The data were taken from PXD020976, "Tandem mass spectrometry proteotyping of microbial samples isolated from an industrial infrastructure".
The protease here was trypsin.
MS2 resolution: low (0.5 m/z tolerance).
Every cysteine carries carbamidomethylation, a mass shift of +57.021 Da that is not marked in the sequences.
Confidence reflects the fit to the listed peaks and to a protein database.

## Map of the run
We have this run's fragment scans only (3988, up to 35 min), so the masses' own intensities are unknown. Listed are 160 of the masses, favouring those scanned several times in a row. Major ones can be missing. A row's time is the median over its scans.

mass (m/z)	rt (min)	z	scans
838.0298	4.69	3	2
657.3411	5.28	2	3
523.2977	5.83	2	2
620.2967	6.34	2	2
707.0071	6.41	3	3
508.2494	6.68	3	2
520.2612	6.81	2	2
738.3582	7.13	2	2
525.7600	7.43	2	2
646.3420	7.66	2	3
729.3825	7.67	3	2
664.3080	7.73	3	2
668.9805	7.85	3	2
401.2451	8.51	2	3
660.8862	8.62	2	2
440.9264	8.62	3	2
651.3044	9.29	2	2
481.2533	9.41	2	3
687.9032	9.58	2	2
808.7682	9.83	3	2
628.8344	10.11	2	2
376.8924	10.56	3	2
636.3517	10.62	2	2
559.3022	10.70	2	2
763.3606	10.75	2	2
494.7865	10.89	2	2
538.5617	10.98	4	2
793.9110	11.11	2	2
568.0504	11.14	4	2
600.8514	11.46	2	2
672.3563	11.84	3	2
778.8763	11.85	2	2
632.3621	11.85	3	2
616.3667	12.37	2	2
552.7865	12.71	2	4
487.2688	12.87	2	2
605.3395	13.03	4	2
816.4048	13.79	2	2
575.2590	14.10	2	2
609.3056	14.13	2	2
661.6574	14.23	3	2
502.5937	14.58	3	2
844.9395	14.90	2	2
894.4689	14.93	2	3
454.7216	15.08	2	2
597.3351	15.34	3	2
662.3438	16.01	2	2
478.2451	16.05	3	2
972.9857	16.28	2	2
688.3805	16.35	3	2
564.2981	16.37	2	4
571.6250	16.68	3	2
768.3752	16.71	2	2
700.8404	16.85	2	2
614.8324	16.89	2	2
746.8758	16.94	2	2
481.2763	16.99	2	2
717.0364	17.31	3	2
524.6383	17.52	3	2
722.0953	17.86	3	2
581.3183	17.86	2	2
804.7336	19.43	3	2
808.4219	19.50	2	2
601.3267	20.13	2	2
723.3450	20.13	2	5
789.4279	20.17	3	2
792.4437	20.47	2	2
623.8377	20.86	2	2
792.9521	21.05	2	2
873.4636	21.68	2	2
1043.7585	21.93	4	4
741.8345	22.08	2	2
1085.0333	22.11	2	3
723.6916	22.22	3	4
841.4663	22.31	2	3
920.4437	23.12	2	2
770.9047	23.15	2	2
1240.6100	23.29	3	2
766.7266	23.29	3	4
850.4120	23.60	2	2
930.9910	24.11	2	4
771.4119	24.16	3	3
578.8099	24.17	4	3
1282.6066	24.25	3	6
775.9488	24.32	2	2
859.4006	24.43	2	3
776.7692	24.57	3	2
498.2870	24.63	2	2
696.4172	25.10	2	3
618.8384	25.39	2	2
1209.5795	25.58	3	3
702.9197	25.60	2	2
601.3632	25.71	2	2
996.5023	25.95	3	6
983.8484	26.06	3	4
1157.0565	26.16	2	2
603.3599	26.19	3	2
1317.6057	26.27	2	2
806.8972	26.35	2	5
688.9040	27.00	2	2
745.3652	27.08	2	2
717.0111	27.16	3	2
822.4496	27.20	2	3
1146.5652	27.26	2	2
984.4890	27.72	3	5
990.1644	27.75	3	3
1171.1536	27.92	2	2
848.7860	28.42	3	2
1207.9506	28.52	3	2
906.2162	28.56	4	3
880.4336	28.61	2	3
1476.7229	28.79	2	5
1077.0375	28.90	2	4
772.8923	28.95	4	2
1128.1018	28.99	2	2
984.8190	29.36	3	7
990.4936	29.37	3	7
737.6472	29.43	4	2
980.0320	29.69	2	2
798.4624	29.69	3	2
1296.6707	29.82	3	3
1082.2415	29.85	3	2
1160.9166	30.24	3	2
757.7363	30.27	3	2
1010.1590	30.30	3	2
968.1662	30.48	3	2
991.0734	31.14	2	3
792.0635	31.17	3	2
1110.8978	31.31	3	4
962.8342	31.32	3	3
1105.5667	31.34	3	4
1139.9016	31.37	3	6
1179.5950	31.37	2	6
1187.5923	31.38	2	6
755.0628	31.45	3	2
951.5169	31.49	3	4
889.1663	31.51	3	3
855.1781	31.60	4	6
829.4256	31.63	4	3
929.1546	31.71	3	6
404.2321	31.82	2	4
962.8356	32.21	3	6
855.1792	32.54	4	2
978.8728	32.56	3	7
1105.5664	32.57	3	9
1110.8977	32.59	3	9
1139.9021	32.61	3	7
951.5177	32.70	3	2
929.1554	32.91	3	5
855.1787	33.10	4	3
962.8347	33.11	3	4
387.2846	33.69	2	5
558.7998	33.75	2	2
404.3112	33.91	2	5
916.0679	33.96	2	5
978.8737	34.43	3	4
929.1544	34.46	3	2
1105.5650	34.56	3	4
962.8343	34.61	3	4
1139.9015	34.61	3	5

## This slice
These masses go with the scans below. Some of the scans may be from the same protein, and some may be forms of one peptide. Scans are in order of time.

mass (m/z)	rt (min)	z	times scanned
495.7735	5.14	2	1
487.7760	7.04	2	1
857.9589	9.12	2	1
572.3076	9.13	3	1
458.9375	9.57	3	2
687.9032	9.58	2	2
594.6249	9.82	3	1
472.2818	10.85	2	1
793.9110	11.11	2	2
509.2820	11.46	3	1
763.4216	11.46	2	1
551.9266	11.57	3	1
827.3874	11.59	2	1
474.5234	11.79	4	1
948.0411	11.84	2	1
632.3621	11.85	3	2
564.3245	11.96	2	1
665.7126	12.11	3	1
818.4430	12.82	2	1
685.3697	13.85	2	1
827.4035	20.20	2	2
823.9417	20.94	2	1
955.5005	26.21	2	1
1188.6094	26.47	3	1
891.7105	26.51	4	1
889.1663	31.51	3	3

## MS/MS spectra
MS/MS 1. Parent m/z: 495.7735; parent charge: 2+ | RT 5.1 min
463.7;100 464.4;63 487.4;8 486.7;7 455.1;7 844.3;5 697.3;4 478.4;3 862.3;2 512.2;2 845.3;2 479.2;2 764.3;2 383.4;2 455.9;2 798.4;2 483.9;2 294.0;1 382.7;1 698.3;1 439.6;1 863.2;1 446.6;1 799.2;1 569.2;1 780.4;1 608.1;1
Ions assigned:
| m/z | ion |
|---|---|
| 294.0 | y2 |
| 764.3 | y6 |
| 512.2 | b4 |
| 697.3 | b6 |
| 844.3 | b7 |
| 486.7 | precursor-H2O²⁺ |
| 487.4 | precursor-NH3²⁺ |
| 698.3 | b6+i |
| 845.3 | b7+i |
Top candidate: LLREGQM(ox)K (confidence 90%)
Source protein: D-xylose-binding periplasmic protein (xylF, A0A1C0XEN6, Ralstonia pickettii)

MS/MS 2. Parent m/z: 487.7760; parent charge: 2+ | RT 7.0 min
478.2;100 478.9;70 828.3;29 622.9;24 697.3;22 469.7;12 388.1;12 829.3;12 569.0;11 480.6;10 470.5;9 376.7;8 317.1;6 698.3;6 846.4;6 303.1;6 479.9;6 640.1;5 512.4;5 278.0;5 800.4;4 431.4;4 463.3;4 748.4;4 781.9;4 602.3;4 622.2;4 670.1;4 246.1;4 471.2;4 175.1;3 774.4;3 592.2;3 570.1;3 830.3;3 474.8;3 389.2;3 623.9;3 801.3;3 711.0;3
Relative to scan 1, the neutral mass is about 16.00 Da lighter. The peaks in common include that scan's b4 and b6. Shifted by that mass: that scan's b7 to 828.3, y2 to 278.0, y6 to 748.4.
Ions assigned:
| m/z | ion |
|---|---|
| 278.0 | y2 |
| 463.3 | y4 |
| 592.2 | y5 |
| 748.4 | y6 |
| 512.4 | b4 |
| 569.0 | b5 |
| 697.3 | b6 |
| 828.3 | b7 |
| 388.1 | y3-H2O |
| 570.1 | b5+i |
| 698.3 | b6+i |
| 829.3 | b7+i |
Top candidate: LLREGQMK (confidence 99%)
Source protein: D-xylose-binding periplasmic protein (xylF, A0A1C0XEN6, Ralstonia pickettii)

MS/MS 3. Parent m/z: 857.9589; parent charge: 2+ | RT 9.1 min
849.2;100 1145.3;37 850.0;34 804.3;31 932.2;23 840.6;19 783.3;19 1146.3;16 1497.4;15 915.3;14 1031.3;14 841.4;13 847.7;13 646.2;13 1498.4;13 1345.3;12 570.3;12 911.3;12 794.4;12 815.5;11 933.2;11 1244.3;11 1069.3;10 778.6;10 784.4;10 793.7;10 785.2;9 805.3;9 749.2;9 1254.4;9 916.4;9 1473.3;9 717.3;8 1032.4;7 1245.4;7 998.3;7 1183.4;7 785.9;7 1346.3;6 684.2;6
Ions assigned:
| m/z | ion |
|---|---|
| 646.2 | y6 |
| 717.3 | y7 |
| 804.3 | y8 |
| 932.2 | y9 |
| 1031.3 | y10 |
| 1145.3 | y11 |
| 1244.3 | y12 |
| 1345.3 | y13 |
| 1473.3 | y15 |
| 793.7 | y16²⁺ |
| 570.3 | b6 |
| 684.2 | b7 |
| 783.3 | b8 |
| 911.3 | b9 |
| 998.3 | b10 |
| 1069.3 | b11 |
| 1183.4 | b12 |
| 1254.4 | b13 |
| 1497.4 | b15 |
| 749.2 | b15²⁺ |
| 849.2 | precursor-H2O²⁺ |
| 784.4 | b8+i |
| 805.3 | y8+i |
| 933.2 | y9+i |
| 1032.4 | y10+i |
| 1146.3 | y11+i |
| 1245.4 | y12+i |
| 1346.3 | y13+i |
| 1498.4 | b15+i |
Top candidate: KLGATVNVQSANANEAK (confidence 99%)
Source protein: D-xylose-binding periplasmic protein (xylF, A0A1C0XEN6, Ralstonia pickettii)

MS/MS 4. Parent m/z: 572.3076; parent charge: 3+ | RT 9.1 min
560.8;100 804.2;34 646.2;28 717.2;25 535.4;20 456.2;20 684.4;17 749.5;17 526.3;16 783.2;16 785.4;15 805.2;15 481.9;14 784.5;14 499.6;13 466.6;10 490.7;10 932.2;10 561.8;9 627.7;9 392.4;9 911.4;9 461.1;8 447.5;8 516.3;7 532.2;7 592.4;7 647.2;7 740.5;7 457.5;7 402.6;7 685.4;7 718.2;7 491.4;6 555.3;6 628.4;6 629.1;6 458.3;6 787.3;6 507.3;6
Same neutral mass as scan 3, in a different charge state and at about the same time. Shared peaks include that scan's b7, b8, b9, b15²⁺, y6, y7, y8 and y9.
Ions assigned:
| m/z | ion |
|---|---|
| 461.1 | y4 |
| 532.2 | y5 |
| 646.2 | y6 |
| 717.2 | y7 |
| 804.2 | y8 |
| 402.6 | y8²⁺ |
| 932.2 | y9 |
| 466.6 | y9²⁺ |
| 516.3 | y10²⁺ |
| 684.4 | b7 |
| 783.2 | b8 |
| 392.4 | b8²⁺ |
| 911.4 | b9 |
| 456.2 | b9²⁺ |
| 499.6 | b10²⁺ |
| 535.4 | b11²⁺ |
| 592.4 | b12²⁺ |
| 627.7 | b13²⁺ |
| 749.5 | b15²⁺ |
| 629.1 | y6-NH3 |
| 490.7 | b10-H2O²⁺ |
| 526.3 | b11-H2O²⁺ |
| 647.2 | y6+i |
| 685.4 | b7+i |
| 718.2 | y7+i |
| 805.2 | y8+i |
Top candidate: KLGATVNVQSANANEAK (confidence 99%)
Source protein: D-xylose-binding periplasmic protein (xylF, A0A1C0XEN6, Ralstonia pickettii)

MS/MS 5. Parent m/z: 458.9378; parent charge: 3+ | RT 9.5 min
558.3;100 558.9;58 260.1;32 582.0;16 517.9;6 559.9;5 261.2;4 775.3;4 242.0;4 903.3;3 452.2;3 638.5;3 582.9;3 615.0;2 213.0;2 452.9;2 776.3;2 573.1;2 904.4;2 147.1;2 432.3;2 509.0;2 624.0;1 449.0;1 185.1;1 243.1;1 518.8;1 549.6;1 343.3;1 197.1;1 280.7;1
Ions assigned:
| m/z | ion |
|---|---|
| 260.1 | y2 |
| 517.9 | y9²⁺ |
| 582.0 | y10²⁺ |
| 638.5 | y11²⁺ |
| 213.0 | b2 |
| 558.3 | b10²⁺ |
| 615.0 | b11²⁺ |
| 242.0 | y2-H2O |
| 452.9 | precursor-H2O³⁺ |
Top candidate: VLKPYVDKGDIK (confidence 99%)
Source protein: D-xylose-binding periplasmic protein (xylF, A0A1C0XEN6, Ralstonia pickettii)

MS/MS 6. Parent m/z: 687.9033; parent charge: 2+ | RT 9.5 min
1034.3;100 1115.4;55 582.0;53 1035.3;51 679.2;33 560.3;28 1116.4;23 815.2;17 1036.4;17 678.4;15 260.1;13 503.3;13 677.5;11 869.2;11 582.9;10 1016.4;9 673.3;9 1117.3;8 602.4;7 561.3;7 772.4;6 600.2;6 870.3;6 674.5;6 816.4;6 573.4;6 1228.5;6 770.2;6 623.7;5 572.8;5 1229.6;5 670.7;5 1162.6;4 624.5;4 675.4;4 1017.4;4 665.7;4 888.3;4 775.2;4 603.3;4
Ions assigned:
| m/z | ion |
|---|---|
| 260.1 | y2 |
| 560.3 | y5 |
| 1034.3 | y9 |
| 1162.6 | y10 |
| 582.0 | y10²⁺ |
| 815.2 | b7 |
| 1115.4 | b10 |
| 1228.5 | b11 |
| 1016.4 | y9-H2O |
| 572.8 | y10-H2O²⁺ |
| 679.2 | precursor-H2O²⁺ |
| 561.3 | y5+i |
| 816.4 | b7+i |
| 1035.3 | y9+i |
| 1116.4 | b10+i |
| 1229.6 | b11+i |
Top candidate: VLKPYVDKGDIK (confidence 99%)
Source protein: D-xylose-binding periplasmic protein (xylF, A0A1C0XEN6, Ralstonia pickettii)

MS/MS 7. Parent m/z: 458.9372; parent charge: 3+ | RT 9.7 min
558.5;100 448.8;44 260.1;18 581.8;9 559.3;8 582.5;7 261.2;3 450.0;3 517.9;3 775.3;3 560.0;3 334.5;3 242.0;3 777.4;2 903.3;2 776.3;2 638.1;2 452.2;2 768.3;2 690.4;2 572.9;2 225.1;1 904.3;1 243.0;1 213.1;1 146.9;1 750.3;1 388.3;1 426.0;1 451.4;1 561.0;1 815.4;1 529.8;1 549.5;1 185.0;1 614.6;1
Same precursor as scan 5 and at about the same time. Recurring here: that scan's b10²⁺, y2, y9²⁺ and y10²⁺.
Ions assigned:
| m/z | ion |
|---|---|
| 260.1 | y2 |
| 517.9 | y9²⁺ |
| 581.8 | y10²⁺ |
| 558.5 | b10²⁺ |
| 242.0 | y2-H2O |
Top candidate: VLKPYVDKGDIK (confidence 99%)
Source protein: D-xylose-binding periplasmic protein (xylF, A0A1C0XEN6, Ralstonia pickettii)

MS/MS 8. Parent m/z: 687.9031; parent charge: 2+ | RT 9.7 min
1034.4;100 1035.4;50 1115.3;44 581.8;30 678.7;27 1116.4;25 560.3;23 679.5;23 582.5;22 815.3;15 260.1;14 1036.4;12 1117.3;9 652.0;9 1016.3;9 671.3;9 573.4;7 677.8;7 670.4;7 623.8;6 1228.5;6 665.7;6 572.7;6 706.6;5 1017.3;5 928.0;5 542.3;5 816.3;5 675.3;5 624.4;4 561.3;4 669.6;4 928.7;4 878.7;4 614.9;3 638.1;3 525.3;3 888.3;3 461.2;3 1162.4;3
The same neutral mass as scan 5, at another charge and at about the same time. Shared peaks include scan 5's y2, y10²⁺ and y11²⁺.
Ions assigned:
| m/z | ion |
|---|---|
| 260.1 | y2 |
| 560.3 | y5 |
| 675.3 | y6 |
| 1034.4 | y9 |
| 1162.4 | y10 |
| 581.8 | y10²⁺ |
| 638.1 | y11²⁺ |
| 815.3 | b7 |
| 1115.3 | b10 |
| 1228.5 | b11 |
| 542.3 | y5-H2O |
| 1016.3 | y9-H2O |
| 572.7 | y10-H2O²⁺ |
| 678.7 | precursor-H2O²⁺ |
| 561.3 | y5+i |
| 816.3 | b7+i |
| 1035.4 | y9+i |
| 1116.4 | b10+i |
Top candidate: VLKPYVDKGDIK (confidence 99%)
Source protein: D-xylose-binding periplasmic protein (xylF, A0A1C0XEN6, Ralstonia pickettii)

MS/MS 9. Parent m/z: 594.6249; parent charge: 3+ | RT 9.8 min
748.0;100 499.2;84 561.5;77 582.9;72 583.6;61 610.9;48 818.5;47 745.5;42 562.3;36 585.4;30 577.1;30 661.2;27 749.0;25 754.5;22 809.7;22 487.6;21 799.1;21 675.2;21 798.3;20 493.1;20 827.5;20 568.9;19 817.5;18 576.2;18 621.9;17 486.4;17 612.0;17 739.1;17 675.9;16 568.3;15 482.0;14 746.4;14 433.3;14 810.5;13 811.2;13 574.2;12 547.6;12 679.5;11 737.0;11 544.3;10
Ions assigned:
| m/z | ion |
|---|---|
| 433.3 | y4 |
| 661.2 | y6 |
| 486.4 | y8²⁺ |
| 621.9 | y10²⁺ |
| 679.5 | y11²⁺ |
| 748.0 | y12²⁺ |
| 499.2 | y12³⁺ |
| 561.5 | b8²⁺ |
| 610.9 | b9²⁺ |
| 754.5 | b12²⁺ |
| 818.5 | b13²⁺ |
Top candidate: WTHDRDYFVESAKK (confidence 99%)
Source protein: D-xylose-binding periplasmic protein (xylF, A0A1C0XEN6, Ralstonia pickettii)

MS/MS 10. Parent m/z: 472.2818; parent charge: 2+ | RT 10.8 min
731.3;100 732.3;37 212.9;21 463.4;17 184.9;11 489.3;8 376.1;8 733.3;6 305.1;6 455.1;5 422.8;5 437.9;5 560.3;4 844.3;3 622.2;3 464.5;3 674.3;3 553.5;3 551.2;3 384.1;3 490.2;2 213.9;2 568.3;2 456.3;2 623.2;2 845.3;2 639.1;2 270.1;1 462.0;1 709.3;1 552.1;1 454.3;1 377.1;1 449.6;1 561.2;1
Ions assigned:
| m/z | ion |
|---|---|
| 305.1 | y3 |
| 376.1 | y4 |
| 489.3 | y5 |
| 560.3 | y6 |
| 674.3 | y7 |
| 731.3 | y8 |
| 844.3 | y9 |
| 422.8 | y9²⁺ |
| 212.9 | b2 |
| 270.1 | b3 |
| 384.1 | b4 |
| 455.1 | b5 |
| 568.3 | b6 |
| 551.2 | b6-NH3 |
| 709.3 | b8-NH3 |
| 184.9 | a2 |
| 463.4 | precursor-H2O²⁺ |
| 377.1 | y4+i |
| 456.3 | b5+i |
| 490.2 | y5+i |
| 552.1 | b6-NH3+i |
| 561.2 | y6+i |
| 732.3 | y8+i |
| 845.3 | y9+i |
Top candidate: VLGNAIASAK (confidence 99%)
Source protein: D-xylose-binding periplasmic protein (xylF, A0A1C0XEN6, Ralstonia pickettii)

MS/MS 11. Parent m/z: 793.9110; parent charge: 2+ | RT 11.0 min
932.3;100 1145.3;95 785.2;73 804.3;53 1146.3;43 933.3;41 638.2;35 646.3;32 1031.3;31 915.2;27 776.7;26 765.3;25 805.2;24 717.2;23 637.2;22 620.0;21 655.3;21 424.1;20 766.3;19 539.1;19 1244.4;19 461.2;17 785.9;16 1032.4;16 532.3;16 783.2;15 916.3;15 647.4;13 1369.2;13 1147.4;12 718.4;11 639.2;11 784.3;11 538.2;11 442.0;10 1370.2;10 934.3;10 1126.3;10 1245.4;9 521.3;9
Against scan 4, the neutral mass is about 128.09 Da lighter. Shared peaks include that scan's y4, y5, y6, y7, y8 and y9. Shifted by that mass: that scan's b8 to 655.3 (b7 here), b9 to 783.2 (b8 here).
Ions assigned:
| m/z | ion |
|---|---|
| 461.2 | y4 |
| 532.3 | y5 |
| 646.3 | y6 |
| 717.2 | y7 |
| 804.3 | y8 |
| 932.3 | y9 |
| 1031.3 | y10 |
| 1145.3 | y11 |
| 1244.4 | y12 |
| 442.0 | b5 |
| 655.3 | b7 |
| 783.2 | b8 |
| 1126.3 | b12 |
| 915.2 | y9-NH3 |
| 424.1 | b5-H2O |
| 538.2 | b6-H2O |
| 539.1 | b6-NH3 |
| 637.2 | b7-H2O |
| 638.2 | b7-NH3 |
| 765.3 | b8-H2O |
| 785.2 | precursor-H2O²⁺ |
| 639.2 | b7-NH3+i |
| 647.4 | y6+i |
| 718.4 | y7+i |
| 805.2 | y8+i |
| 916.3 | y9-NH3+i |
| 933.3 | y9+i |
| 1032.4 | y10+i |
| 1146.3 | y11+i |
| 1245.4 | y12+i |
Top candidate: LGATVNVQSANANEAK (confidence 99%)
Source protein: D-xylose-binding periplasmic protein (xylF, A0A1C0XEN6, Ralstonia pickettii)

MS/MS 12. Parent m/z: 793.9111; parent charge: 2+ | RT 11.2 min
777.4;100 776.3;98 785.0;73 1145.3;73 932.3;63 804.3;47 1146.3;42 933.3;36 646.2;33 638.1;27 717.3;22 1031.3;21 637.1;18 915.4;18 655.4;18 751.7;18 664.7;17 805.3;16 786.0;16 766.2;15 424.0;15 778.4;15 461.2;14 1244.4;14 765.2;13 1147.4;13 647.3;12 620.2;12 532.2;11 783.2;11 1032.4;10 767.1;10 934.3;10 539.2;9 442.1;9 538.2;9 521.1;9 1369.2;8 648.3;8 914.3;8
Same precursor as scan 11 and at about the same time. The peaks in common include that scan's y5, y6, y7, y8, y9, y10, y11 and y12.
Ions assigned:
| m/z | ion |
|---|---|
| 461.2 | y4 |
| 532.2 | y5 |
| 646.2 | y6 |
| 717.3 | y7 |
| 804.3 | y8 |
| 932.3 | y9 |
| 1031.3 | y10 |
| 1145.3 | y11 |
| 1244.4 | y12 |
| 442.1 | b5 |
| 655.4 | b7 |
| 783.2 | b8 |
| 914.3 | y9-H2O |
| 915.4 | y9-NH3 |
| 424.0 | b5-H2O |
| 538.2 | b6-H2O |
| 539.2 | b6-NH3 |
| 637.1 | b7-H2O |
| 638.1 | b7-NH3 |
| 765.2 | b8-H2O |
| 766.2 | b8-NH3 |
| 785.0 | precursor-H2O²⁺ |
| 647.3 | y6+i |
| 805.3 | y8+i |
| 933.3 | y9+i |
| 1032.4 | y10+i |
| 1146.3 | y11+i |
Top candidate: LGATVNVQSANANEAK (confidence 99%)
Source protein: D-xylose-binding periplasmic protein (xylF, A0A1C0XEN6, Ralstonia pickettii)

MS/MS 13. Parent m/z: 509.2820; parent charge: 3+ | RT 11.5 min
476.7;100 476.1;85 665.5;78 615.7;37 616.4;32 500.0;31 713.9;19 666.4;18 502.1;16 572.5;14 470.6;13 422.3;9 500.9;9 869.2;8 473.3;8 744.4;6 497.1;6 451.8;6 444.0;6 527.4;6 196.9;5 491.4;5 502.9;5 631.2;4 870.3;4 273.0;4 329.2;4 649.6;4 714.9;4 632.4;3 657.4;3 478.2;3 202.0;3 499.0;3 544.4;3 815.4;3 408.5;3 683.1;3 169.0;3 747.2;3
Ions assigned:
| m/z | ion |
|---|---|
| 473.3 | y4 |
| 657.4 | y6 |
| 329.2 | y6²⁺ |
| 422.3 | y8²⁺ |
| 572.5 | y11²⁺ |
| 615.7 | y12²⁺ |
| 665.5 | y13²⁺ |
| 713.9 | y14²⁺ |
| 476.1 | y14³⁺ |
| 196.9 | b2 |
| 683.1 | b7 |
| 869.2 | b9 |
| 169.0 | a2 |
| 870.3 | b9+i |
Top candidate: VPVSGQDADLAAVKR (confidence 99%)
Source protein: D-xylose-binding periplasmic protein (xylF, A0A1C0XEN6, Ralstonia pickettii)

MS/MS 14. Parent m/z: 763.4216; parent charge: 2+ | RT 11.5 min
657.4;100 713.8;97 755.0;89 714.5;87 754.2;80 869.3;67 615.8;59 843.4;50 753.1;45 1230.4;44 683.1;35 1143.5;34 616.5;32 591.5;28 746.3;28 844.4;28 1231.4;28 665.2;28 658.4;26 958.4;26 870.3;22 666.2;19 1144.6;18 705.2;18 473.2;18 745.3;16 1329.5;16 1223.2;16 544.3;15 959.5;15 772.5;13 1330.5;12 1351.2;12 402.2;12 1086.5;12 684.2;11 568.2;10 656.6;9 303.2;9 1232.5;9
The same neutral mass as scan 13, in a different charge state and at about the same time. Shared peaks include that scan's b7, b9, y4, y6, y12²⁺ and y14²⁺.
Ions assigned:
| m/z | ion |
|---|---|
| 303.2 | y2 |
| 402.2 | y3 |
| 473.2 | y4 |
| 544.3 | y5 |
| 657.4 | y6 |
| 772.5 | y7 |
| 843.4 | y8 |
| 958.4 | y9 |
| 1086.5 | y10 |
| 1143.5 | y11 |
| 1230.4 | y12 |
| 615.8 | y12²⁺ |
| 1329.5 | y13 |
| 713.8 | y14²⁺ |
| 568.2 | b6 |
| 683.1 | b7 |
| 869.3 | b9 |
| 665.2 | b7-H2O or y13²⁺ |
| 658.4 | y6+i |
| 684.2 | b7+i |
| 844.4 | y8+i |
| 870.3 | b9+i |
| 959.5 | y9+i |
| 1144.6 | y11+i |
| 1231.4 | y12+i |
| 1330.5 | y13+i |
Top candidate: VPVSGQDADLAAVKR (confidence 99%)
Source protein: D-xylose-binding periplasmic protein (xylF, A0A1C0XEN6, Ralstonia pickettii)

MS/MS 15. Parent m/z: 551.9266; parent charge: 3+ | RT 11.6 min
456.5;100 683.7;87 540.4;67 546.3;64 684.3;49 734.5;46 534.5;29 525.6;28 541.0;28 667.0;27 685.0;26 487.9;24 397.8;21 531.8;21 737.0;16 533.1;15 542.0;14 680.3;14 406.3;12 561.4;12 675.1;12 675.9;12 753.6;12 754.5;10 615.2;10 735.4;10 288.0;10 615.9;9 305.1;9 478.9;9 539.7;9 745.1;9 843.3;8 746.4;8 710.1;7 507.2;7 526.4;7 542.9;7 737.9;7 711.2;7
Relative to scan 9, this peptide measures about 128.09 Da lighter. The peaks in common include that scan's b8²⁺. Moved by the same mass, divided by the ion's charge: scan 9's y4 to 305.1 (y3 here), y11²⁺ to 615.2 (y10²⁺ here), y12²⁺ to 683.7 (y11²⁺ here), y12³⁺ to 456.5 (y11³⁺ here).
Ions assigned:
| m/z | ion |
|---|---|
| 305.1 | y3 |
| 680.3 | y6 |
| 843.3 | y7 |
| 615.2 | y10²⁺ |
| 683.7 | y11²⁺ |
| 456.5 | y11³⁺ |
| 734.5 | y12²⁺ |
| 288.0 | b2 |
| 540.4 | b4 |
| 406.3 | b6²⁺ |
| 487.9 | b7²⁺ |
| 561.4 | b8²⁺ |
| 546.3 | precursor-H2O³⁺ |
Top candidate: WTHDRDYFVESAK (confidence 99%)
Source protein: D-xylose-binding periplasmic protein (xylF, A0A1C0XEN6, Ralstonia pickettii)

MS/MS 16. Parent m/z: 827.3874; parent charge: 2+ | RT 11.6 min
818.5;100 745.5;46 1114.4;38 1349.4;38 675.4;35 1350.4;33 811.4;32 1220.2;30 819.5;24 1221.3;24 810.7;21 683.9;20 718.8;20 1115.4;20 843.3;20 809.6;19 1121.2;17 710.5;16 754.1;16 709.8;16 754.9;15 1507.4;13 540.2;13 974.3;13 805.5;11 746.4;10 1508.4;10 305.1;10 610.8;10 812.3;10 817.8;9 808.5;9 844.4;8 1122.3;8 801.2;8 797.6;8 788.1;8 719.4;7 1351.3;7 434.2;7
Same neutral mass as scan 15, in a different charge state and at about the same time. The peaks in common include scan 15's b4, y3, y7 and y11²⁺.
Ions assigned:
| m/z | ion |
|---|---|
| 305.1 | y3 |
| 434.2 | y4 |
| 843.3 | y7 |
| 1114.4 | y9 |
| 683.9 | y11²⁺ |
| 540.2 | b4 |
| 811.4 | b6 |
| 974.3 | b7 |
| 1121.2 | b8 |
| 1220.2 | b9 |
| 610.8 | b9²⁺ |
| 1349.4 | b10 |
| 675.4 | b10²⁺ |
| 718.8 | b11²⁺ |
| 1507.4 | b12 |
| 818.5 | precursor-H2O²⁺ |
| 812.3 | b6+i |
| 844.4 | y7+i |
| 1115.4 | y9+i |
| 1122.3 | b8+i |
| 1221.3 | b9+i |
| 1350.4 | b10+i |
| 1508.4 | b12+i |
Top candidate: WTHDRDYFVESAK (confidence 99%)
Source protein: D-xylose-binding periplasmic protein (xylF, A0A1C0XEN6, Ralstonia pickettii)

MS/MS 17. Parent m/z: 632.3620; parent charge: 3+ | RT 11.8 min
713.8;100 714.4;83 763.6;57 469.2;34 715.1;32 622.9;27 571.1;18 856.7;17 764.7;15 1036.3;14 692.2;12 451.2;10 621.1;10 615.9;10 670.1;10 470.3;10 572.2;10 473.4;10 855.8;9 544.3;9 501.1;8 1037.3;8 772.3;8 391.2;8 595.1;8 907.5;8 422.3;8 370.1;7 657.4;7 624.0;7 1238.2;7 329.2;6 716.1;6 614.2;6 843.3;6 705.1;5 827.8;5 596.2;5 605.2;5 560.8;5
Relative to scan 14, this peptide measures about 369.24 Da heavier. Shared peaks include that scan's y4, y5, y6, y7, y8, y12²⁺ and y14²⁺.
Ions assigned:
| m/z | ion |
|---|---|
| 473.4 | y4 |
| 544.3 | y5 |
| 657.4 | y6 |
| 329.2 | y6²⁺ |
| 772.3 | y7 |
| 843.3 | y8 |
| 422.3 | y8²⁺ |
| 615.9 | y12²⁺ |
| 713.8 | y14²⁺ |
| 763.6 | y15²⁺ |
| 827.8 | y16²⁺ |
| 855.8 | y17²⁺ |
| 571.1 | y17³⁺ |
| 370.1 | b4 |
| 705.1 | y14-H2O²⁺ |
| 451.2 | b5-H2O |
| 469.2 | b5 or b10²⁺ |
Top candidate: LAGKVPVSGQDADLAAVKR (confidence 99%)
Source protein: D-xylose-binding periplasmic protein (xylF, A0A1C0XEN6, Ralstonia pickettii)

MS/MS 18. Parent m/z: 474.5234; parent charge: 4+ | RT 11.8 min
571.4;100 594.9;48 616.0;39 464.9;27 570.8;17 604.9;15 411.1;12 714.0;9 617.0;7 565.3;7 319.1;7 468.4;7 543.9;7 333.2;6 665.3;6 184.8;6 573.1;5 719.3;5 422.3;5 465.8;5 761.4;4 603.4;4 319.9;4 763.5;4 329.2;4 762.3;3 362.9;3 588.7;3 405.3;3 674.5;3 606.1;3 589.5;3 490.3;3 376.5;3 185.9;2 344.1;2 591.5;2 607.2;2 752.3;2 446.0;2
The same neutral mass as scan 17, in a different charge state and at about the same time. Recurring here: that scan's y12²⁺, y14²⁺ and y17³⁺.
Ions assigned:
| m/z | ion |
|---|---|
| 616.0 | y12²⁺ |
| 411.1 | y12³⁺ |
| 714.0 | y14²⁺ |
| 570.8 | y17³⁺ |
| 594.9 | y18³⁺ |
| 184.8 | b2 |
| 752.3 | b8 |
Top candidate: LAGKVPVSGQDADLAAVKR (confidence 99%)
Source protein: D-xylose-binding periplasmic protein (xylF, A0A1C0XEN6, Ralstonia pickettii)

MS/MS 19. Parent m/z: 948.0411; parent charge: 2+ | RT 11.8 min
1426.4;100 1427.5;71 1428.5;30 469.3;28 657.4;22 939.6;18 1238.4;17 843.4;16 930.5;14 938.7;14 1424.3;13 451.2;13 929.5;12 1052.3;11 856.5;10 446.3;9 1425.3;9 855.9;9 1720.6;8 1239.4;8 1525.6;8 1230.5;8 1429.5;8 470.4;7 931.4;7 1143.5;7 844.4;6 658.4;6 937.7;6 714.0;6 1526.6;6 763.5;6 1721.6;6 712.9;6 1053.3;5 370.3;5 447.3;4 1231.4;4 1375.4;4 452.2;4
Same neutral mass as scan 17, at another charge and at about the same time. Shared peaks include scan 17's b4, y6, y8, y14²⁺, y15²⁺ and y17²⁺.
Ions assigned:
| m/z | ion |
|---|---|
| 657.4 | y6 |
| 843.4 | y8 |
| 1143.5 | y11 |
| 1230.5 | y12 |
| 1426.4 | y14 |
| 714.0 | y14²⁺ |
| 1525.6 | y15 |
| 763.5 | y15²⁺ |
| 855.9 | y17²⁺ |
| 370.3 | b4 |
| 1052.3 | b11 |
| 1238.4 | b13 |
| 1720.6 | b18 |
| 451.2 | b5-H2O |
| 469.3 | b5 or b10²⁺ |
| 938.7 | precursor-H2O²⁺ |
| 658.4 | y6+i |
| 844.4 | y8+i |
| 1053.3 | b11+i |
| 1231.4 | y12+i |
| 1239.4 | b13+i |
| 1427.5 | y14+i |
| 1526.6 | y15+i |
| 1721.6 | b18+i |
Top candidate: LAGKVPVSGQDADLAAVKR (confidence 99%)
Source protein: D-xylose-binding periplasmic protein (xylF, A0A1C0XEN6, Ralstonia pickettii)

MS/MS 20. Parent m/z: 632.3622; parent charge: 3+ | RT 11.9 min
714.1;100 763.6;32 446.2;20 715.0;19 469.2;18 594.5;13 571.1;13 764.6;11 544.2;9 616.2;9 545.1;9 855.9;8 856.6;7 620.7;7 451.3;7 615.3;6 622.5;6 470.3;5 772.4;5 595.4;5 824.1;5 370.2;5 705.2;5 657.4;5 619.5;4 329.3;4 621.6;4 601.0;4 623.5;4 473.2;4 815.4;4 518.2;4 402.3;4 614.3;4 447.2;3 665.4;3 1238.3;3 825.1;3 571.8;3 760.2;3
Same neutral mass as scan 18, in a different charge state and at about the same time. Recurring here: that scan's y12²⁺, y14²⁺, y17³⁺ and y18³⁺.
Ions assigned:
| m/z | ion |
|---|---|
| 402.3 | y3 |
| 473.2 | y4 |
| 657.4 | y6 |
| 329.3 | y6²⁺ |
| 772.4 | y7 |
| 616.2 | y12²⁺ |
| 714.1 | y14²⁺ |
| 763.6 | y15²⁺ |
| 855.9 | y17²⁺ |
| 571.1 | y17³⁺ |
| 594.5 | y18³⁺ |
| 370.2 | b4 |
| 451.3 | b5-H2O |
| 469.2 | b5 or b10²⁺ |
| 544.2 | y5 or y10²⁺ |
Top candidate: LAGKVPVSGQDADLAAVKR (confidence 99%)
Source protein: D-xylose-binding periplasmic protein (xylF, A0A1C0XEN6, Ralstonia pickettii)

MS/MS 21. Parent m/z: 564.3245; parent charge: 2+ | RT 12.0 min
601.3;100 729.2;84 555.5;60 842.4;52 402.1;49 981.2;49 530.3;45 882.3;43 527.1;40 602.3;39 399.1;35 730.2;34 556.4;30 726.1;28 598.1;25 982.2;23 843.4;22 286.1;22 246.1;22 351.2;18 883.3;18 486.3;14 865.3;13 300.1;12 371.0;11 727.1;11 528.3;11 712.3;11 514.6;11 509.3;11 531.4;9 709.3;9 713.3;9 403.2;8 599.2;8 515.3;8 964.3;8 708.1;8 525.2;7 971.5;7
Ions assigned:
| m/z | ion |
|---|---|
| 246.1 | y2 |
| 402.1 | y4 |
| 530.3 | y5 |
| 601.3 | y6 |
| 729.2 | y7 |
| 842.4 | y8 |
| 971.5 | y9 |
| 486.3 | y9²⁺ |
| 514.6 | y10²⁺ |
| 286.1 | b3 |
| 399.1 | b4 |
| 527.1 | b5 |
| 598.1 | b6 |
| 726.1 | b7 |
| 882.3 | b9 |
| 981.2 | b10 |
| 712.3 | y7-NH3 |
| 708.1 | b7-H2O |
| 709.3 | b7-NH3 |
| 865.3 | b9-NH3 |
| 964.3 | b10-NH3 |
| 371.0 | a4 |
| 555.5 | precursor-H2O²⁺ |
| 403.2 | y4+i |
| 528.3 | b5+i |
| 531.4 | y5+i |
| 599.2 | b6+i |
| 602.3 | y6+i |
| 727.1 | b7+i |
| 730.2 | y7+i |
| 843.4 | y8+i |
| 883.3 | b9+i |
| 982.2 | b10+i |
Top candidate: VGELQAQGVVK (confidence 99%)
Source protein: D-xylose-binding periplasmic protein (xylF, A0A1C0XEN6, Ralstonia pickettii)

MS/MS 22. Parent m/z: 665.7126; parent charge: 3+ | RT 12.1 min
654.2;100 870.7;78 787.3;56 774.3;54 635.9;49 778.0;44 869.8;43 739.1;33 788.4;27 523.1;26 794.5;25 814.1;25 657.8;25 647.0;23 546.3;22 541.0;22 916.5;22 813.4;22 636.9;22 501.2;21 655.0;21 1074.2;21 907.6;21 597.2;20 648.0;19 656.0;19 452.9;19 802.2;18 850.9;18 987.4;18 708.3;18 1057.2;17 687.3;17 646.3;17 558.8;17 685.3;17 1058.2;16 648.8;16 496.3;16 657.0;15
Ions assigned:
| m/z | ion |
|---|---|
| 501.2 | y5 |
| 687.3 | y7 |
| 802.2 | y8 |
| 987.4 | y10 |
| 635.9 | y13²⁺ |
| 685.3 | y14²⁺ |
| 778.0 | y16²⁺ |
| 813.4 | y17²⁺ |
| 869.8 | y18²⁺ |
| 708.3 | b7-NH3 |
| 739.1 | b15-H2O²⁺ |
Top candidate: QKLAGKVPVSGQDADLAAVK (confidence 99%)
Source protein: D-xylose-binding periplasmic protein (xylF, A0A1C0XEN6, Ralstonia pickettii)

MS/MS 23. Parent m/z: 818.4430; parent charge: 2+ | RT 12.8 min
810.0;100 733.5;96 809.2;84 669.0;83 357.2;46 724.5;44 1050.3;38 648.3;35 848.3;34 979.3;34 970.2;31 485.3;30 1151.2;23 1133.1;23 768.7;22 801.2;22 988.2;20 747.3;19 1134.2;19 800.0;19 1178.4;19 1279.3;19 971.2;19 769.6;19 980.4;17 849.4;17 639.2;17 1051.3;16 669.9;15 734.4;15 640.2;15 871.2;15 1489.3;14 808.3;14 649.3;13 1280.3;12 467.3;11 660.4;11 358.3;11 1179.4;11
Ions assigned:
| m/z | ion |
|---|---|
| 485.3 | y4 |
| 648.3 | y5 |
| 747.3 | y6 |
| 848.3 | y7 |
| 979.3 | y8 |
| 1050.3 | y9 |
| 1178.4 | y10 |
| 669.0 | y12²⁺ |
| 733.5 | y13²⁺ |
| 768.7 | y14²⁺ |
| 988.2 | b10 |
| 1151.2 | b11 |
| 1489.3 | b14 |
| 467.3 | y4-H2O |
| 639.2 | b7-H2O |
| 871.2 | b9-H2O |
| 970.2 | b10-H2O |
| 357.2 | y3 or b4 |
| 1279.3 | b12 or y11 |
| 809.2 | precursor-H2O²⁺ |
| 649.3 | y5+i |
| 849.4 | y7+i |
| 980.4 | y8+i |
| 1051.3 | y9+i |
| 1179.4 | y10+i |
Top candidate: VAEGTQAMTVYKPIK (confidence 99%)
Source protein: D-xylose-binding periplasmic protein (xylF, A0A1C0XEN6, Ralstonia pickettii)

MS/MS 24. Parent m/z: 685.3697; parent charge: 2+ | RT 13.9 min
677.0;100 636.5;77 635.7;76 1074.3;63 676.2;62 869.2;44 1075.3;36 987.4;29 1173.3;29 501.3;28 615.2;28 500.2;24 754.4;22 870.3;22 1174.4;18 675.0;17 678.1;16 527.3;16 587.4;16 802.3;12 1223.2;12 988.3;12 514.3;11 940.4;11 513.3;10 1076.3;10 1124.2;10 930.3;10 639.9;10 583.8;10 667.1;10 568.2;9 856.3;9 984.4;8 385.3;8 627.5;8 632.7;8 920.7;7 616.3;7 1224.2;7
Compared with scan 13, the neutral mass is about 156.10 Da lighter. Shared peaks include that scan's b9. Moved by the same mass, divided by the ion's charge: that scan's y6 to 501.3 (y5 here), y13²⁺ to 587.4 (y12²⁺ here), y14²⁺ to 635.7 (y13²⁺ here).
Ions assigned:
| m/z | ion |
|---|---|
| 501.3 | y5 |
| 802.3 | y8 |
| 930.3 | y9 |
| 987.4 | y10 |
| 1074.3 | y11 |
| 1173.3 | y12 |
| 587.4 | y12²⁺ |
| 635.7 | y13²⁺ |
| 568.2 | b6 |
| 754.4 | b8 |
| 869.2 | b9 |
| 1124.2 | b12 |
| 676.2 | precursor-H2O²⁺ |
| 677.0 | precursor-NH3²⁺ |
| 870.3 | b9+i |
| 988.3 | y10+i |
| 1075.3 | y11+i |
| 1174.4 | y12+i |
Top candidate: VPVSGQDADLAAVK (confidence 99%)
Source protein: D-xylose-binding periplasmic protein (xylF, A0A1C0XEN6, Ralstonia pickettii)

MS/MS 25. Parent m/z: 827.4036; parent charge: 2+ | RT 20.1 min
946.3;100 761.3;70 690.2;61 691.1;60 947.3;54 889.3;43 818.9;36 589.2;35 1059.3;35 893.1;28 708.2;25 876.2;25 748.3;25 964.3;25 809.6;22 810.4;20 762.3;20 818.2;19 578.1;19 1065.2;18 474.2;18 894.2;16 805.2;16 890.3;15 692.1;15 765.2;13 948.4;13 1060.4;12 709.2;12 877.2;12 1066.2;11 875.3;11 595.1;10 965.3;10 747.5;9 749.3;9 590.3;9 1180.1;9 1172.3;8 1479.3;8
Ions assigned:
| m/z | ion |
|---|---|
| 474.2 | y4 |
| 589.2 | y5 |
| 690.2 | y6 |
| 761.3 | y7 |
| 889.3 | y9 |
| 946.3 | y10 |
| 1059.3 | y11 |
| 1172.3 | y12 |
| 595.1 | b5 |
| 708.2 | b6 |
| 765.2 | b7 |
| 964.3 | b10 |
| 1065.2 | b11 |
| 578.1 | b5-NH3 |
| 748.3 | b7-NH3 |
| 805.2 | b8-NH3 |
| 875.3 | b9-H2O |
| 876.2 | b9-NH3 |
| 818.2 | precursor-H2O²⁺ |
| 590.3 | y5+i |
| 709.2 | b6+i |
| 749.3 | b7-NH3+i |
| 762.3 | y7+i |
| 877.2 | b9-NH3+i |
| 890.3 | y9+i |
| 947.3 | y10+i |
| 965.3 | b10+i |
| 1060.4 | y11+i |
| 1066.2 | b11+i |
Top candidate: GNYFLLGGAATDNNAR (confidence 99%)
Source protein: D-xylose-binding periplasmic protein (xylF, A0A1C0XEN6, Ralstonia pickettii)

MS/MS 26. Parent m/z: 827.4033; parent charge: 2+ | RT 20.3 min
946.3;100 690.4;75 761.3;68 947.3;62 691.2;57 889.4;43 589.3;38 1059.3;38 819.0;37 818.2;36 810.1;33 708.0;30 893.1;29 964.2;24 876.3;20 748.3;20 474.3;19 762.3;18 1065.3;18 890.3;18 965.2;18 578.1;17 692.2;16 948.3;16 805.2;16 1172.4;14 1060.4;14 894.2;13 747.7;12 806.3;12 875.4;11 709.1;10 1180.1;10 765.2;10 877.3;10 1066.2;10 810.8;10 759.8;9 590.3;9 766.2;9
Same precursor as scan 25 and at about the same time. Recurring here: that scan's y4, y5, y6, y7, y9, y10, y11 and y12.
Ions assigned:
| m/z | ion |
|---|---|
| 474.3 | y4 |
| 589.3 | y5 |
| 690.4 | y6 |
| 761.3 | y7 |
| 889.4 | y9 |
| 946.3 | y10 |
| 1059.3 | y11 |
| 1172.4 | y12 |
| 708.0 | b6 |
| 765.2 | b7 |
| 964.2 | b10 |
| 1065.3 | b11 |
| 578.1 | b5-NH3 |
| 748.3 | b7-NH3 |
| 805.2 | b8-NH3 |
| 875.4 | b9-H2O |
| 876.3 | b9-NH3 |
| 818.2 | precursor-H2O²⁺ |
| 590.3 | y5+i |
| 709.1 | b6+i |
| 762.3 | y7+i |
| 877.3 | b9-NH3+i |
| 890.3 | y9+i |
| 947.3 | y10+i |
| 965.2 | b10+i |
| 1060.4 | y11+i |
| 1066.2 | b11+i |
Top candidate: GNYFLLGGAATDNNAR (confidence 99%)
Source protein: D-xylose-binding periplasmic protein (xylF, A0A1C0XEN6, Ralstonia pickettii)

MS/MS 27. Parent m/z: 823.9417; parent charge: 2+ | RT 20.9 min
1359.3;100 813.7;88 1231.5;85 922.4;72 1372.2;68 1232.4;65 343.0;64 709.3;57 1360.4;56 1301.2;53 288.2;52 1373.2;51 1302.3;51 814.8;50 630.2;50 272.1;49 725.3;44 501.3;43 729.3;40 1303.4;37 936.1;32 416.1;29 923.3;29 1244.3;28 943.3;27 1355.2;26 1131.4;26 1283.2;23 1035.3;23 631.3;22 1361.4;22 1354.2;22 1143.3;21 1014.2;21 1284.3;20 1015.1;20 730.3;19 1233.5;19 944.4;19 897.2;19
Ions assigned:
| m/z | ion |
|---|---|
| 288.2 | y2 |
| 922.4 | y8 |
| 1035.3 | y9 |
| 1231.5 | y11 |
| 416.1 | b4 |
| 725.3 | b7 |
| 1359.3 | b13 |
| 923.3 | y8+i |
| 1232.4 | y11+i |
| 1360.4 | b13+i |
Top candidate: SKEAPVIGFSIDDLR (confidence 99%)
Source protein: D-xylose-binding periplasmic protein (xylF, A0A1C0XEN6, Ralstonia pickettii)

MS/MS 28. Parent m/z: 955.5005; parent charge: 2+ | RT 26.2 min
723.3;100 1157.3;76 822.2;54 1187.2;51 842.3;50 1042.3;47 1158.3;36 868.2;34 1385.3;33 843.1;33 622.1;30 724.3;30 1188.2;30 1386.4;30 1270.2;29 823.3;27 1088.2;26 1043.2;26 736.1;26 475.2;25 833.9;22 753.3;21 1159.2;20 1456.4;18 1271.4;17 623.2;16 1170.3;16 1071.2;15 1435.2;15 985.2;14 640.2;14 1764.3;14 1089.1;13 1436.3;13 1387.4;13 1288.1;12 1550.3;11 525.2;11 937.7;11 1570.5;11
Ions assigned:
| m/z | ion |
|---|---|
| 475.2 | y4 |
| 622.1 | y5 |
| 723.3 | y6 |
| 822.2 | y7 |
| 985.2 | y8 |
| 1042.3 | y9 |
| 1157.3 | y10 |
| 1270.2 | y11 |
| 1385.3 | y12 |
| 1456.4 | y13 |
| 1570.5 | y14 |
| 842.3 | y15²⁺ |
| 525.2 | b5 |
| 640.2 | b6 |
| 753.3 | b7 |
| 868.2 | b8 |
| 1088.2 | b10 |
| 1187.2 | b11 |
| 736.1 | b7-NH3 |
| 1071.2 | b10-NH3 |
| 1170.3 | b11-NH3 |
| 724.3 | y6+i |
| 823.3 | y7+i |
| 1043.2 | y9+i |
| 1089.1 | b10+i |
| 1158.3 | y10+i |
| 1188.2 | b11+i |
| 1386.4 | y12+i |
Top candidate: LILNADIDGYVTFDNVK (confidence 99%)
Source protein: D-xylose-binding periplasmic protein (xylF, A0A1C0XEN6, Ralstonia pickettii)

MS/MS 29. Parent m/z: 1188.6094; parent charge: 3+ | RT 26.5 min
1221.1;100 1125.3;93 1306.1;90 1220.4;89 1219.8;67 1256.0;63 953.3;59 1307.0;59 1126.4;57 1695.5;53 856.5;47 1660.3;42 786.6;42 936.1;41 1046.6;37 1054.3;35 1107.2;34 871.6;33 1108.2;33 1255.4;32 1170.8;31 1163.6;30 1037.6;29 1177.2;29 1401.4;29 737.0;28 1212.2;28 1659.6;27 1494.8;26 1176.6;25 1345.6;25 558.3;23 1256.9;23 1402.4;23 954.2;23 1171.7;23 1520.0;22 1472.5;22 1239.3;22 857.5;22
Ions assigned:
| m/z | ion |
|---|---|
| 558.3 | y5 |
| 856.5 | y9 |
| 1401.4 | y15 |
| 1472.5 | y16 |
| 737.0 | y16²⁺ |
| 871.6 | y19²⁺ |
| 1163.6 | y24²⁺ |
| 1220.4 | y25²⁺ |
| 1256.0 | y26²⁺ |
| 1306.1 | y27²⁺ |
| 1520.0 | y31²⁺ |
| 953.3 | b9 |
| 1054.3 | b10 |
| 1239.3 | b12 |
| 1046.6 | b20²⁺ |
| 1660.3 | b34²⁺ |
| 1695.5 | b35²⁺ |
| 1037.6 | b20-H2O²⁺ |
| 1345.6 | b27-H2O²⁺ |
| 1494.8 | b31-H2O²⁺ |
| 1125.3 | b11 or b22²⁺ |
| 857.5 | y9+i |
| 954.2 | b9+i |
| 1402.4 | y15+i |
Top candidate: AQNIVENALTANNNNIQGIVASNDGTAGGAIQALAR (confidence 90%)
Source protein: D-xylose-binding periplasmic protein (xylF, A0A1C0XEN6, Ralstonia pickettii)

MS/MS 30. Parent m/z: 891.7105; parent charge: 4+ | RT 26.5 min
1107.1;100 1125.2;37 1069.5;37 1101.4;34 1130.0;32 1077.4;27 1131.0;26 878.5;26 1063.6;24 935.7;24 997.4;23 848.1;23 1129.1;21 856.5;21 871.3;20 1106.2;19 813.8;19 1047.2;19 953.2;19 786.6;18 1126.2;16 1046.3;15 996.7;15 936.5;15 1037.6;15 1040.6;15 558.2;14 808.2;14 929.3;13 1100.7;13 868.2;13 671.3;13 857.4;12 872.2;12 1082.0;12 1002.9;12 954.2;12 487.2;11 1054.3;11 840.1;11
Same neutral mass as scan 29, in a different charge state and at about the same time. The peaks in common include scan 29's b9, b10, b20²⁺, y5, y9 and y19²⁺.
Ions assigned:
| m/z | ion |
|---|---|
| 558.2 | y5 |
| 671.3 | y6 |
| 856.5 | y9 |
| 871.3 | y19²⁺ |
| 1106.2 | y23²⁺ |
| 840.1 | b8 |
| 953.2 | b9 |
| 1054.3 | b10 |
| 996.7 | b19²⁺ |
| 1046.3 | b20²⁺ |
| 1082.0 | b21²⁺ |
| 1125.2 | b11 or b22²⁺ |
| 857.4 | y9+i |
| 954.2 | b9+i |
Top candidate: AQNIVENALTANNNNIQGIVASNDGTAGGAIQALAR (confidence 90%)
Source protein: D-xylose-binding periplasmic protein (xylF, A0A1C0XEN6, Ralstonia pickettii)

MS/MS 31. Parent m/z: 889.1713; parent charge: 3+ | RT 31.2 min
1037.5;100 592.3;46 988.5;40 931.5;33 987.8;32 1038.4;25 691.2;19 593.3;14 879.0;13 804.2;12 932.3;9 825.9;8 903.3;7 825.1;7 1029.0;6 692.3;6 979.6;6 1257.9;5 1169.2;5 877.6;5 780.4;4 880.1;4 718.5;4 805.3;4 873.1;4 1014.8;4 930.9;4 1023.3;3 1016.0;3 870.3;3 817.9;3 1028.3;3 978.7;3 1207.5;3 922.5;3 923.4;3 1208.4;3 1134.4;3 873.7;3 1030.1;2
Ions assigned:
| m/z | ion |
|---|---|
| 592.3 | y5 |
| 691.2 | y6 |
| 804.2 | y7 |
| 903.3 | y8 |
| 1023.3 | b9 |
| 718.5 | b13²⁺ |
| 825.9 | b15²⁺ |
| 931.5 | b17²⁺ |
| 988.5 | b18²⁺ |
| 1037.5 | b19²⁺ |
| 593.3 | y5+i |
| 692.3 | y6+i |
| 805.3 | y7+i |
Top candidate: QIAQIENLIAQNVDVLVIVPFNSK (confidence 60%); or anything else (confidence 40%)
Source protein: D-xylose-binding periplasmic protein (xylF, A0A1C0XEN6, Ralstonia pickettii), if the peptide is right

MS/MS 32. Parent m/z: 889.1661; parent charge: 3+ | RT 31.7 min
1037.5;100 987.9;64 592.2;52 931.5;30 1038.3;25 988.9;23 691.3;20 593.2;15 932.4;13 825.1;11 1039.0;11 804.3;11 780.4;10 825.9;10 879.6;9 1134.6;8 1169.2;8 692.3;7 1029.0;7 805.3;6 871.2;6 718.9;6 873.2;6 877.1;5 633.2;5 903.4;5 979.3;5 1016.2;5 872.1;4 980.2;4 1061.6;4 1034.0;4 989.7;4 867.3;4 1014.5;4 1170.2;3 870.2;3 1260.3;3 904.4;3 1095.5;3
Ions assigned:
| m/z | ion |
|---|---|
| 592.2 | y5 |
| 691.3 | y6 |
| 804.3 | y7 |
| 903.4 | y8 |
| 931.5 | b17²⁺ |
| 987.9 | b18²⁺ |
| 1037.5 | b19²⁺ |
| 780.4 | b7-NH3 |
| 593.2 | y5+i |
| 692.3 | y6+i |
| 805.3 | y7+i |
| 904.4 | y8+i |
Top candidate: QIAQIENLIAQNVDVLVIVPFNSK (confidence 60%); or anything else (confidence 40%)
Source protein: D-xylose-binding periplasmic protein (xylF, A0A1C0XEN6, Ralstonia pickettii), if the peptide is right

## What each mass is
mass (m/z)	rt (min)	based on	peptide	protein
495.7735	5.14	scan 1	LLREGQM(ox)K	xylF
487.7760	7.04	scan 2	LLREGQMK	xylF
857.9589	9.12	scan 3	KLGATVNVQSANANEAK	xylF
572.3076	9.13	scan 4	KLGATVNVQSANANEAK	xylF
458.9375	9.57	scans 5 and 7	VLKPYVDKGDIK	xylF
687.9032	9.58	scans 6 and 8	VLKPYVDKGDIK	xylF
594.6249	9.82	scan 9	WTHDRDYFVESAKK	xylF
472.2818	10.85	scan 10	VLGNAIASAK	xylF
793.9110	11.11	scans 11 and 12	LGATVNVQSANANEAK	xylF
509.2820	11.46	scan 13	VPVSGQDADLAAVKR	xylF
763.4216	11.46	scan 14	VPVSGQDADLAAVKR	xylF
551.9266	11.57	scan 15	WTHDRDYFVESAK	xylF
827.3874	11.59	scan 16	WTHDRDYFVESAK	xylF
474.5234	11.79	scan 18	LAGKVPVSGQDADLAAVKR	xylF
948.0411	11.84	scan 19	LAGKVPVSGQDADLAAVKR	xylF
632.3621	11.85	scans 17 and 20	LAGKVPVSGQDADLAAVKR	xylF
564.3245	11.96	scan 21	VGELQAQGVVK	xylF
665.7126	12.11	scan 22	QKLAGKVPVSGQDADLAAVK	xylF
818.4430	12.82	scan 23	VAEGTQAMTVYKPIK	xylF
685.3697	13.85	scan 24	VPVSGQDADLAAVK	xylF
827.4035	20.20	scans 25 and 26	GNYFLLGGAATDNNAR	xylF
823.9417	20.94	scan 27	SKEAPVIGFSIDDLR	xylF
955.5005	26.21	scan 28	LILNADIDGYVTFDNVK	xylF
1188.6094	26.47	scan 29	AQNIVENALTANNNNIQGIVASNDGTAGGAIQALAR	xylF
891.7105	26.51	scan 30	AQNIVENALTANNNNIQGIVASNDGTAGGAIQALAR	xylF
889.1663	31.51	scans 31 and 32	QIAQIENLIAQNVDVLVIVPFNSK (uncertain)	xylF, if the peptide is right

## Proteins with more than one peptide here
- Scans 1, 2, 3, 4, 5, 6, 7, 8, 9, 10, 11, 12, 13, 14, 15, 16, 17, 18, 19, 20, 21, 22, 23, 24, 25, 26, 27, 28, 29 and 30: 17 peptides of D-xylose-binding periplasmic protein (xylF, A0A1C0XEN6, Ralstonia pickettii). These scans cover residues 25-39, 43-72, 97-106, 118-145, 150-185 and 200-271 of its 336 residues. Scans 31 and 32 may belong here too.